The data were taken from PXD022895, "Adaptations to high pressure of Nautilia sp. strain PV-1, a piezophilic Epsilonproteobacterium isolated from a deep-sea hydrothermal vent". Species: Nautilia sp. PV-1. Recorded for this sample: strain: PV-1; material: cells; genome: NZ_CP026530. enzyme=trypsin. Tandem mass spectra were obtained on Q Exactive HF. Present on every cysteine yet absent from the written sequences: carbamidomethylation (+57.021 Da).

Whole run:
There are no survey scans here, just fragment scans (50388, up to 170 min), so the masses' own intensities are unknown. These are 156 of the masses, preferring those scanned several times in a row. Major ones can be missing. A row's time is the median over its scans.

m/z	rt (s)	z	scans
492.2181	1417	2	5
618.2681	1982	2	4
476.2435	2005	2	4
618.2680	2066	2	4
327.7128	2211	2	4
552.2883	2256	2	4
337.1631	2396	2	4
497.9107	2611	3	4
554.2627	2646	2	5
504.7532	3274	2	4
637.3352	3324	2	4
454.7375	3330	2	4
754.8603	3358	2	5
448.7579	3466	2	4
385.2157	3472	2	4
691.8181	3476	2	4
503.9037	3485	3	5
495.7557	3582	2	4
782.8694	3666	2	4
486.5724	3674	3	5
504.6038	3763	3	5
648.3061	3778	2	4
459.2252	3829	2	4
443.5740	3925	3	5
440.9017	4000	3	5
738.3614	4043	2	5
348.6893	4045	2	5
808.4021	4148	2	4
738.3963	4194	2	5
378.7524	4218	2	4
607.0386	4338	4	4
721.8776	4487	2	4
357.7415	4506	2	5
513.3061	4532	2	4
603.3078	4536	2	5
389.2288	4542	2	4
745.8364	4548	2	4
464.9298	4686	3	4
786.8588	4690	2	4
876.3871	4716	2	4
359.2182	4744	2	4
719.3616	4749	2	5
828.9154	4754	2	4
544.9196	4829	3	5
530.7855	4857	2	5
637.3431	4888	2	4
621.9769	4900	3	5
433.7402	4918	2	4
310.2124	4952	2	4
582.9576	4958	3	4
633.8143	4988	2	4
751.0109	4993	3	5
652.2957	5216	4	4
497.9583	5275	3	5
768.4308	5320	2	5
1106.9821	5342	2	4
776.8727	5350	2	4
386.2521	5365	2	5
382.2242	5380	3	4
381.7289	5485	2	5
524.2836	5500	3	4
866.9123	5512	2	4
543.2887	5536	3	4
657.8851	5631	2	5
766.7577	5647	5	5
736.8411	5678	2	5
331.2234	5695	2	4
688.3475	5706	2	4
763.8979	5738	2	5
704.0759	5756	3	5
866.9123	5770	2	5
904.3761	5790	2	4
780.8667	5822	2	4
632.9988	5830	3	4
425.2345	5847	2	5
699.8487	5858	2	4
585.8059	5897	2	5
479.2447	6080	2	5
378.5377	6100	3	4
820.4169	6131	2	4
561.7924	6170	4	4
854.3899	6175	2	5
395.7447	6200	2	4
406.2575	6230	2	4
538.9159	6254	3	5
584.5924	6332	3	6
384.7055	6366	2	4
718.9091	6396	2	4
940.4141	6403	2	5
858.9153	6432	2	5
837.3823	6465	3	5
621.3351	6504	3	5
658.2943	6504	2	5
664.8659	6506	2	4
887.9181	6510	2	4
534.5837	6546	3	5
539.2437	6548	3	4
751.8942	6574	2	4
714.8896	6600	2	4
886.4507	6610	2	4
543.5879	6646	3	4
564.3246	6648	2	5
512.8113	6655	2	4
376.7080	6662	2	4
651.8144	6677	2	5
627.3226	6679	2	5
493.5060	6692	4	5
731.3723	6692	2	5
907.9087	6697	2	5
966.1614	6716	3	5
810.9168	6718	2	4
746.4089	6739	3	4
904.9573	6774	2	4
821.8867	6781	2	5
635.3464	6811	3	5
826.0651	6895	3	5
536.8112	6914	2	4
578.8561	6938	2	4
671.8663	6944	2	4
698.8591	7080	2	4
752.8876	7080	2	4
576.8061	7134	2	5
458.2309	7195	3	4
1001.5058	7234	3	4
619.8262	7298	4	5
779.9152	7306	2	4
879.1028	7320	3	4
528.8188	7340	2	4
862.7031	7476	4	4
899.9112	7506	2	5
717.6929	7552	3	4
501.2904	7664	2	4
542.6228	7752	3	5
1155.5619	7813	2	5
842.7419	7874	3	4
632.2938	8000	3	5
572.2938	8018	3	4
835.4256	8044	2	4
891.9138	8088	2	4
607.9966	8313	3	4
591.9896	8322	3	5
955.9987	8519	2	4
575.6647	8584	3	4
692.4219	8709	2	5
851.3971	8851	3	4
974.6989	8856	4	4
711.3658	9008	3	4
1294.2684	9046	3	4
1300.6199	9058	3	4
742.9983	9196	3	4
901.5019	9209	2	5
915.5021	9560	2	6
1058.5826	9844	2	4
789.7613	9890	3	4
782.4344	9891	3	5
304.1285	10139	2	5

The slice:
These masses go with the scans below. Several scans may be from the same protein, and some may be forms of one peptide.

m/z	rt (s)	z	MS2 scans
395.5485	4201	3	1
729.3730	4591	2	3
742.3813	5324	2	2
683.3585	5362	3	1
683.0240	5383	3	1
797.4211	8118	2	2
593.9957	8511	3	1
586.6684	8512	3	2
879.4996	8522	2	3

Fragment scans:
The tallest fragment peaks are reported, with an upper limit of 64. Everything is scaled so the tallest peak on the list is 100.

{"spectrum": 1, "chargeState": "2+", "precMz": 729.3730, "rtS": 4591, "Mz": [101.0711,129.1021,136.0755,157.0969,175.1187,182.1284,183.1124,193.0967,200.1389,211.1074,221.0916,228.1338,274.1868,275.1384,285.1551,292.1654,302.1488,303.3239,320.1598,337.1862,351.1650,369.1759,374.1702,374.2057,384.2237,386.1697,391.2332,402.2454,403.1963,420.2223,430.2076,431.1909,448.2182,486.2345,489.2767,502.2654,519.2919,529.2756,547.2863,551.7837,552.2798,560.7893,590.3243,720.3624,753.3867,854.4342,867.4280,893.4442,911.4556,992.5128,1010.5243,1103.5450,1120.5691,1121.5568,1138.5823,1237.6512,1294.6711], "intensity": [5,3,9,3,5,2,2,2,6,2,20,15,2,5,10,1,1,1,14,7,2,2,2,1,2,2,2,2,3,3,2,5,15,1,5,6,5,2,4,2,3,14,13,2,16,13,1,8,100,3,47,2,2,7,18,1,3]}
Fragment assignments: 175.1187 -> y(1) +R; 274.1868 -> y(2) +V; 402.2454 -> y(3) +Q; 489.2767 -> y(4) +S; 590.3243 -> y(5) +T; 753.3867 -> y(6) +Y; 854.4342 -> y(7) +T; 911.4556 -> y(8) +G; 1010.5243 -> y(9) +V; 1138.5823 -> y(10) +Q; 1237.6512 -> y(11) +V; 1294.6711 -> y(12) +G; 221.0916 -> b(2) +YG; 320.1598 -> b(3) +V; 448.2182 -> b(4) +Q; 547.2863 -> b(5) +V; 893.4442 -> y(8)-H2O; 992.5128 -> y(9)-H2O; 1120.5691 -> y(10)-H2O; 1121.5568 -> y(10)-NH3; 560.7893 -> y(10)-H2O(2+); 302.1488 -> b(3)-H2O; 430.2076 -> b(4)-H2O; 431.1909 -> b(4)-NH3; 529.2756 -> b(5)-H2O; 193.0967 -> a(2); 292.1654 -> a(3); 420.2223 -> a(4); 519.2919 -> a(5); 720.3624 -> precursor-H2O(2+); 129.1021 -> int. GV-CO; 157.0969 -> int. GV; 200.1389 -> int. VQ-CO; 228.1338 -> int. VQ; 285.1551 -> int. GVQ; 384.2237 -> int. GVQV; 101.0711 -> immonium Q; 136.0755 -> immonium Y
First choice: YGVQVGTYTSQVR
Certainty: secure

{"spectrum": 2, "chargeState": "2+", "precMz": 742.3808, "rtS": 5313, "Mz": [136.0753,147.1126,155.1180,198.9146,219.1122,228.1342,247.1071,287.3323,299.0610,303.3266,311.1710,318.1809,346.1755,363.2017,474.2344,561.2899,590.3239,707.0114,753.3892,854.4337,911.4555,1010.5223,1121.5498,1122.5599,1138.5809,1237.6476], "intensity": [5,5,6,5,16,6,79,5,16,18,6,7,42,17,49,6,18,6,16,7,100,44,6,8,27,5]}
Relative to scan 1, the neutral mass is about 26.02 Da heavier. Shared peaks include scan 1's y(5), y(6), y(7), y(8), y(9), y(10) and y(11). Moved by the same mass: that scan's b(2) to 247.1071, b(3) to 346.1755, b(4) to 474.2344.
Fragment assignments: 590.3239 -> y(5); 753.3892 -> y(6) +Y; 854.4337 -> y(7) +T; 911.4555 -> y(8) +G; 1010.5223 -> y(9) +V; 1138.5809 -> y(10) +Q; 1237.6476 -> y(11) +V; 247.1071 -> b(2) +(+26)-YG; 346.1755 -> b(3) +V; 474.2344 -> b(4) +Q; 1121.5498 -> y(10)-NH3; 219.1122 -> a(2); 318.1809 -> a(3); 228.1342 -> int. VQ; 136.0753 -> immonium Y; 1122.5599 -> y(10)-NH3 iso1
First choice: (+26)-YGVQVGTYTSQVR
Certainty: probable

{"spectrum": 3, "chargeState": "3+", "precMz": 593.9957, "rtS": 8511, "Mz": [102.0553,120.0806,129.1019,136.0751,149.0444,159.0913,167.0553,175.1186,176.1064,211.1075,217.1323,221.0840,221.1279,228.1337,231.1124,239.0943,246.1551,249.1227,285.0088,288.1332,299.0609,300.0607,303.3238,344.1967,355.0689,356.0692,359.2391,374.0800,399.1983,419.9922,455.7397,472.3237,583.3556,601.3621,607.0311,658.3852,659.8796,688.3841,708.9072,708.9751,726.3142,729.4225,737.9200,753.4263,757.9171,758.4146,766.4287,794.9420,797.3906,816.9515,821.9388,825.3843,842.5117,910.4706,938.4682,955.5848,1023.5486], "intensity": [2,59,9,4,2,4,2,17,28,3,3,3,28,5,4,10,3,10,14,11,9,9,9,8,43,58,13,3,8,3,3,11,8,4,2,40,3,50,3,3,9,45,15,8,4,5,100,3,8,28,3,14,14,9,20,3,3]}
Fragment assignments: no assignments
First choice: no peptide assigned

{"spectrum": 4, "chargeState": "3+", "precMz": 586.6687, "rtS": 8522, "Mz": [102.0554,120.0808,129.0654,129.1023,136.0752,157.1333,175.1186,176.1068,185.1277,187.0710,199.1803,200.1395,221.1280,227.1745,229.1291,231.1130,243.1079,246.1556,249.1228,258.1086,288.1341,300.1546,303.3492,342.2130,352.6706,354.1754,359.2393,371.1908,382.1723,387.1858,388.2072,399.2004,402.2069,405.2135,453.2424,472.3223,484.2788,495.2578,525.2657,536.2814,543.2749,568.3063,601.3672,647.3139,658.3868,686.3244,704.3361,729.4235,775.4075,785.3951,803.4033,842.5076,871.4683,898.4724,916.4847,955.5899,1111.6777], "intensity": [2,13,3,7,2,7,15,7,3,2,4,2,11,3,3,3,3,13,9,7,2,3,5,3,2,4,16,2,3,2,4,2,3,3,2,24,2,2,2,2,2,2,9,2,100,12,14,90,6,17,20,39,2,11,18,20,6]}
Fragment assignments: 175.1186 -> y(1) +R; 246.1556 -> y(2) +A; 359.2393 -> y(3) +L; 472.3223 -> y(4) +I; 601.3672 -> y(5) +E; 658.3868 -> y(6) +G; 729.4235 -> y(7) +A; 842.5076 -> y(8) +L; 955.5899 -> y(9) +L; 1111.6777 -> y(11) +GV; 249.1228 -> b(2) +FT; 405.2135 -> b(4) +GV; 647.3139 -> b(7) +GGQ; 704.3361 -> b(8) +G; 803.4033 -> b(9) +V; 916.4847 -> b(10) +L; 229.1291 -> y(2)-NH3; 342.2130 -> y(3)-NH3; 231.1130 -> b(2)-H2O; 288.1341 -> b(3)-H2O; 686.3244 -> b(8)-H2O; 785.3951 -> b(9)-H2O; 898.4724 -> b(10)-H2O; 221.1280 -> a(2); 775.4075 -> a(9); 129.0654 -> int. AG; 157.1333 -> int. LA-CO; 185.1277 -> int. LA; 187.0710 -> int. GE; 199.1803 -> int. LL-CO; 227.1745 -> int. LL; 243.1079 -> int. GGQ; 258.1086 -> int. AGE; 300.1546 -> int. GEI; 371.1908 -> int. LAGE; 102.0554 -> immonium E; 120.0808 -> immonium F
First choice: FTGVGGQGVLLAGEILAR
Certainty: secure

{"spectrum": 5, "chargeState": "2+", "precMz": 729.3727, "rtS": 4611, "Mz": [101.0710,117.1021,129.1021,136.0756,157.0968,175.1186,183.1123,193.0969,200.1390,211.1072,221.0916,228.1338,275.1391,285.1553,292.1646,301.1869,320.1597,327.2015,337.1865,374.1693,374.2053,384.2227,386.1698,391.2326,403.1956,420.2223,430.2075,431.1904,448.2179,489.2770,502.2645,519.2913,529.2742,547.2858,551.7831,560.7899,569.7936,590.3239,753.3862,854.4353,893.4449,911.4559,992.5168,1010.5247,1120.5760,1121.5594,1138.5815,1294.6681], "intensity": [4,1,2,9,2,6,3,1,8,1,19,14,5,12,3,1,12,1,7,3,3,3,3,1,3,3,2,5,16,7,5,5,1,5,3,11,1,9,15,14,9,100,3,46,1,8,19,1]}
Same precursor as scan 1 and at about the same time. Shared peaks include that scan's y(4), y(5), y(6), y(7), y(8), y(9), y(10) and y(12).
Fragment assignments: 175.1186 -> y(1) +R; 489.2770 -> y(4) +SQV; 590.3239 -> y(5) +T; 753.3862 -> y(6) +Y; 854.4353 -> y(7) +T; 911.4559 -> y(8) +G; 1010.5247 -> y(9) +V; 1138.5815 -> y(10) +Q; 569.7936 -> y(10)(2+); 1294.6681 -> y(12) +GV; 221.0916 -> b(2) +YG; 320.1597 -> b(3) +V; 448.2179 -> b(4) +Q; 547.2858 -> b(5) +V; 893.4449 -> y(8)-H2O; 992.5168 -> y(9)-H2O; 1120.5760 -> y(10)-H2O; 1121.5594 -> y(10)-NH3; 560.7899 -> y(10)-H2O(2+); 430.2075 -> b(4)-H2O; 431.1904 -> b(4)-NH3; 529.2742 -> b(5)-H2O; 193.0969 -> a(2); 292.1646 -> a(3); 420.2223 -> a(4); 519.2913 -> a(5); 129.1021 -> int. GV-CO; 157.0968 -> int. GV; 200.1390 -> int. VQ-CO; 228.1338 -> int. VQ; 285.1553 -> int. GVQ; 327.2015 -> int. VQV; 384.2227 -> int. GVQV; 101.0710 -> immonium Q; 136.0756 -> immonium Y
First choice: YGVQVGTYTSQVR
Certainty: secure

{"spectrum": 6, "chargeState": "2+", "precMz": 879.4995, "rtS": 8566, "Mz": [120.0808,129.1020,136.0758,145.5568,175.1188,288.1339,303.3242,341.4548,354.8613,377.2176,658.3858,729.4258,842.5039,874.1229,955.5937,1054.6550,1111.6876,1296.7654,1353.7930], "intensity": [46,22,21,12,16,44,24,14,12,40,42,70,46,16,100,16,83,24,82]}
Same neutral mass as scan 4, at another charge. Shared peaks include scan 4's y(1), y(6), y(7), y(8), y(9) and y(11).
Fragment assignments: 175.1188 -> y(1) +R; 658.3858 -> y(6); 729.4258 -> y(7) +A; 842.5039 -> y(8) +L; 955.5937 -> y(9) +L; 1054.6550 -> y(10) +V; 1111.6876 -> y(11) +G; 1296.7654 -> y(13) +GQ; 1353.7930 -> y(14) +G; 288.1339 -> b(3)-H2O; 120.0808 -> immonium F
First choice: FTGVGGQGVLLAGEILAR
Certainty: secure

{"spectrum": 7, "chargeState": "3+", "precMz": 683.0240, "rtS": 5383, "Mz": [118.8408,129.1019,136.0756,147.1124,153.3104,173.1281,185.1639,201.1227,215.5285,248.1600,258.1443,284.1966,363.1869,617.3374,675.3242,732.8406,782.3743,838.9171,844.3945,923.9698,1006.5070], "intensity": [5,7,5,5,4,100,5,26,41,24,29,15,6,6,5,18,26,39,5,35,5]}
Fragment assignments: 147.1124 -> y(1) +K; 248.1600 -> y(2) +T; 363.1869 -> y(3) +D; 1006.5070 -> y(9); 675.3242 -> y(12)(2+) +QNT; 732.8406 -> y(13)(2+) +D; 782.3743 -> y(14)(2+) +V; 838.9171 -> y(15)(2+) +L; 923.9698 -> y(17)(2+) +GI; 201.1227 -> b(2) +SI; 258.1443 -> b(3) +G; 129.1019 -> y(1)-H2O; 173.1281 -> a(2); 284.1966 -> int. IGI
First choice: SIGILVDQNTSKEEGIDTK
Certainty: secure

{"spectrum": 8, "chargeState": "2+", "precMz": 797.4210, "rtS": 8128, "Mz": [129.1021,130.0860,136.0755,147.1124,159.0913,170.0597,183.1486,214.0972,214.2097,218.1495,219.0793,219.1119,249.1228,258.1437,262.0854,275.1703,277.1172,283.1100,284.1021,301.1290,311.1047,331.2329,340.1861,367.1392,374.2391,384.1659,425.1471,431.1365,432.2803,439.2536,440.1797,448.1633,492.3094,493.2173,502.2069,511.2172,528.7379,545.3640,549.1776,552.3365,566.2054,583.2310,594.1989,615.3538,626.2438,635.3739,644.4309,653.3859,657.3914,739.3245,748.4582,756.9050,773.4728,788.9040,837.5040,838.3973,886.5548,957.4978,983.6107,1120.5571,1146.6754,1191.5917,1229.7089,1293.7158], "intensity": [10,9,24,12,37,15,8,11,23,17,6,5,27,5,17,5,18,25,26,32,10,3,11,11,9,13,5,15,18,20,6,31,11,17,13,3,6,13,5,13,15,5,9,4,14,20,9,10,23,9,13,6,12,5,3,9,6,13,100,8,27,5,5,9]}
Fragment assignments: 147.1124 -> y(1) +K; 218.1495 -> y(2) +A; 331.2329 -> y(3) +I; 432.2803 -> y(4) +T; 545.3640 -> y(5) +I; 644.4309 -> y(6) +V; 773.4728 -> y(7) +E; 886.5548 -> y(8) +I; 983.6107 -> y(9) +P; 492.3094 -> y(9)(2+); 1146.6754 -> y(10) +Y; 1293.7158 -> y(11) +M(ox); 301.1290 -> b(2) +WN; 448.1633 -> b(3) +M(ox); 129.1021 -> y(1)-H2O; 130.0860 -> y(1)-NH3; 1229.7089 -> y(11)-CH4SO; 284.1021 -> b(2)-NH3; 384.1659 -> b(3)-CH4SO; 431.1365 -> b(3)-NH3; 594.1989 -> b(4)-NH3; 788.9040 -> precursor-NH3(2+); 262.0854 -> int. NM(ox); 283.1100 -> int. M(ox)Y-CO; 311.1047 -> int. M(ox)Y; 340.1861 -> int. PIE; 425.1471 -> int. NM(ox)Y; 439.2536 -> int. PIEV; 552.3365 -> int. PIEVI; 653.3859 -> int. PIEVIT; 136.0755 -> immonium Y; 159.0913 -> immonium W
First choice: WNM(ox)YPIEVITIAK
Certainty: secure

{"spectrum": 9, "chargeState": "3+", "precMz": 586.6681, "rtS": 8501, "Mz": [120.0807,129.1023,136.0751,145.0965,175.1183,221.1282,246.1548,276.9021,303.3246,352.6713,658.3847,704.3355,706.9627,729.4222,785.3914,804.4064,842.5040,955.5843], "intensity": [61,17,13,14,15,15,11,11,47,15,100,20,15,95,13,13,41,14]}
Same precursor as scan 4 and at about the same time. The peaks in common include that scan's b(8), y(1), y(2), y(6), y(7), y(8) and y(9).
Fragment assignments: 175.1183 -> y(1) +R; 246.1548 -> y(2) +A; 658.3847 -> y(6); 729.4222 -> y(7) +A; 842.5040 -> y(8) +L; 955.5843 -> y(9) +L; 704.3355 -> b(8); 785.3914 -> b(9)-H2O; 221.1282 -> a(2); 120.0807 -> immonium F
First choice: FTGVGGQGVLLAGEILAR
Certainty: probable

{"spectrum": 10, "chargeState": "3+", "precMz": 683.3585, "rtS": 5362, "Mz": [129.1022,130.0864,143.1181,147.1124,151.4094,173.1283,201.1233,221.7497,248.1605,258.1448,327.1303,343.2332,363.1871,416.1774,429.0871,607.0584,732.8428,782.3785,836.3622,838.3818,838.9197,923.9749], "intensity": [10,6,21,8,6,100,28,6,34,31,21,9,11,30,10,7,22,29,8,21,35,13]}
Fragment assignments: 147.1124 -> y(1) +K; 248.1605 -> y(2) +T; 363.1871 -> y(3) +D; 732.8428 -> y(13)(2+); 782.3785 -> y(14)(2+) +V; 838.9197 -> y(15)(2+) +L; 923.9749 -> y(17)(2+) +GI; 201.1233 -> b(2) +SI; 258.1448 -> b(3) +G; 129.1022 -> y(1)-H2O; 130.0864 -> y(1)-NH3; 173.1283 -> a(2)
First choice: SIGILVDQNTSKEEGIDTK picked at isotope +1
Certainty: probable

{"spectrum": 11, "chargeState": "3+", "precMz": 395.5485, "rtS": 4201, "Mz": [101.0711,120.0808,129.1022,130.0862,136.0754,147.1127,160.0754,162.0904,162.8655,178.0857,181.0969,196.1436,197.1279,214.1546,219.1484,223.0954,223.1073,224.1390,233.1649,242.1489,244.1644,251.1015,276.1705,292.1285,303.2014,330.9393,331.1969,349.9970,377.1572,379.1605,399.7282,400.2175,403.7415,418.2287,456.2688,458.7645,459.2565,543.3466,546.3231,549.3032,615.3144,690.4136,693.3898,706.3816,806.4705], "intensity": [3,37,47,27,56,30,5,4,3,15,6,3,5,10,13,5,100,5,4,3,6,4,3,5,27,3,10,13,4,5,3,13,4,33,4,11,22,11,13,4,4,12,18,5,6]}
Fragment assignments: 147.1127 -> y(1) +K; 303.2014 -> y(3) +GV; 418.2287 -> y(4) +D; 546.3231 -> y(5) +K; 693.3898 -> y(6) +F; 806.4705 -> y(7) +L; 403.7415 -> y(7)(2+); 549.3032 -> y(9)(2+) +YQ; 251.1015 -> b(2) +SY; 379.1605 -> b(3) +Q; 129.1022 -> y(1)-H2O; 130.0862 -> y(1)-NH3; 400.2175 -> y(4)-H2O; 458.7645 -> y(8)-H2O(2+); 459.2565 -> y(8)-NH3(2+); 223.1073 -> a(2); 214.1546 -> int. QL-CO; 242.1489 -> int. QL; 276.1705 -> int. FK; 292.1285 -> int. YQ; 101.0711 -> immonium Q; 120.0808 -> immonium F; 136.0754 -> immonium Y
First choice: SYQLFKDGVK
Certainty: secure

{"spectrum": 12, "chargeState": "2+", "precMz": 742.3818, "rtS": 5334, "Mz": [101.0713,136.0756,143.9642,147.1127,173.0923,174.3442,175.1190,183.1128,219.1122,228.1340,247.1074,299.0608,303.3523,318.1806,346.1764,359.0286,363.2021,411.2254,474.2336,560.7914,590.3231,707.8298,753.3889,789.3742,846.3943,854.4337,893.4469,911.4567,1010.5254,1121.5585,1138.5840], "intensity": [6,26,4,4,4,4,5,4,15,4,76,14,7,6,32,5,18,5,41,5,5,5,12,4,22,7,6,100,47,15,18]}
The same precursor as scan 2 and at about the same time. Shared peaks include that scan's b(3), b(4), y(5), y(6), y(7), y(8), y(9) and y(10).
Fragment assignments: 175.1190 -> y(1) +R; 590.3231 -> y(5); 753.3889 -> y(6) +Y; 854.4337 -> y(7) +T; 911.4567 -> y(8) +G; 1010.5254 -> y(9) +V; 1138.5840 -> y(10) +Q; 247.1074 -> b(2) +(+26)-YG; 346.1764 -> b(3) +V; 474.2336 -> b(4) +Q; 893.4469 -> y(8)-H2O; 1121.5585 -> y(10)-NH3; 560.7914 -> y(10)-H2O(2+); 219.1122 -> a(2); 318.1806 -> a(3); 228.1340 -> int. VQ; 101.0713 -> immonium Q; 136.0756 -> immonium Y
First choice: (+26)-YGVQVGTYTSQVR
Certainty: probable

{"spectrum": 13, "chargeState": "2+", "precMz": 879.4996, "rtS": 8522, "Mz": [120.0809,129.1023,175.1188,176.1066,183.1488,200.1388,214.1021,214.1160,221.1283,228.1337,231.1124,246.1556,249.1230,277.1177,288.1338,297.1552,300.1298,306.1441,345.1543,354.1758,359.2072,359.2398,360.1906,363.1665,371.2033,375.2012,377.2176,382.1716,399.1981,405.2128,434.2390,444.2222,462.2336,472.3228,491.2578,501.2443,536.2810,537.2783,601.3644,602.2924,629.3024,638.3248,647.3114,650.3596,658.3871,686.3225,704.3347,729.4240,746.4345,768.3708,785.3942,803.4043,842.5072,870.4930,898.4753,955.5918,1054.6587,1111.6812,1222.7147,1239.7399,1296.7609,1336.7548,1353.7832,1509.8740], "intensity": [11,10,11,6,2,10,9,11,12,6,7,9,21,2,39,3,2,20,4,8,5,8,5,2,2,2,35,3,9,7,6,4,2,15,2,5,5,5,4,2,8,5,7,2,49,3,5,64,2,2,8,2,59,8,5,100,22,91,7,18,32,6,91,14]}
Same precursor as scan 6. The peaks in common include scan 6's y(6), y(7), y(8), y(9), y(10), y(11), y(13) and y(14).
Fragment assignments: 175.1188 -> y(1) +R; 246.1556 -> y(2) +A; 359.2398 -> y(3) +L; 472.3228 -> y(4) +I; 601.3644 -> y(5) +E; 658.3871 -> y(6) +G; 729.4240 -> y(7) +A; 842.5072 -> y(8) +L; 955.5918 -> y(9) +L; 1054.6587 -> y(10) +V; 1111.6812 -> y(11) +G; 1239.7399 -> y(12) +Q; 1296.7609 -> y(13) +G; 1353.7832 -> y(14) +G; 1509.8740 -> y(16) +GV; 249.1230 -> b(2) +FT; 306.1441 -> b(3) +G; 405.2128 -> b(4) +V; 462.2336 -> b(5) +G; 647.3114 -> b(7) +GQ; 704.3347 -> b(8) +G; 803.4043 -> b(9) +V; 1222.7147 -> y(12)-NH3; 1336.7548 -> y(14)-NH3; 746.4345 -> y(16)-H2O(2+); 231.1124 -> b(2)-H2O; 288.1338 -> b(3)-H2O; 444.2222 -> b(5)-H2O; 501.2443 -> b(6)-H2O; 629.3024 -> b(7)-H2O; 686.3225 -> b(8)-H2O; 785.3942 -> b(9)-H2O; 898.4753 -> b(10)-H2O; 221.1283 -> a(2); 377.2176 -> a(4); 434.2390 -> a(5); 870.4930 -> precursor-H2O(2+); 214.1160 -> int. GVG; 300.1298 -> int. GGQG; 120.0809 -> immonium F
First choice: FTGVGGQGVLLAGEILAR
Certainty: secure

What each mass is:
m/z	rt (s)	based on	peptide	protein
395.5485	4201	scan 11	SYQLFKDGVK	OorC subunit of 2-oxoglutarate:acceptor oxidoreductase (B9L5I1)
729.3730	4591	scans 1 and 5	YGVQVGTYTSQVR	OorC subunit of 2-oxoglutarate:acceptor oxidoreductase (B9L5I1)
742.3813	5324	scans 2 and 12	(+26)-YGVQVGTYTSQVR	OorC subunit of 2-oxoglutarate:acceptor oxidoreductase (B9L5I1)
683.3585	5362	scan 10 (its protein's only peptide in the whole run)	SIGILVDQNTSKEEGIDTK picked at isotope +1	Lipid A biosynthesis acyltransferase (B9L6W5) (rests on one peptide)
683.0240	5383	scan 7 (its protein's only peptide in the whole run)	SIGILVDQNTSKEEGIDTK	Lipid A biosynthesis acyltransferase (B9L6W5) (rests on one peptide)
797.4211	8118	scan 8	WNM(ox)YPIEVITIAK	OorC subunit of 2-oxoglutarate:acceptor oxidoreductase (B9L5I1)
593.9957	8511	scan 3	not assigned	-
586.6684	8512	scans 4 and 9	FTGVGGQGVLLAGEILAR	OorC subunit of 2-oxoglutarate:acceptor oxidoreductase (B9L5I1)
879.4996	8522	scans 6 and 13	FTGVGGQGVLLAGEILAR	OorC subunit of 2-oxoglutarate:acceptor oxidoreductase (B9L5I1)

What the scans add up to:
- Scans 1, 2, 4, 5, 6, 8, 9, 11, 12 and 13: 4 peptides of OorC subunit of 2-oxoglutarate:acceptor oxidoreductase (NAMH_1226, B9L5I1, Nautilia profundicola). These scans cover residues 7-24, 32-44, 79-88 and 110-122 of its 185 residues.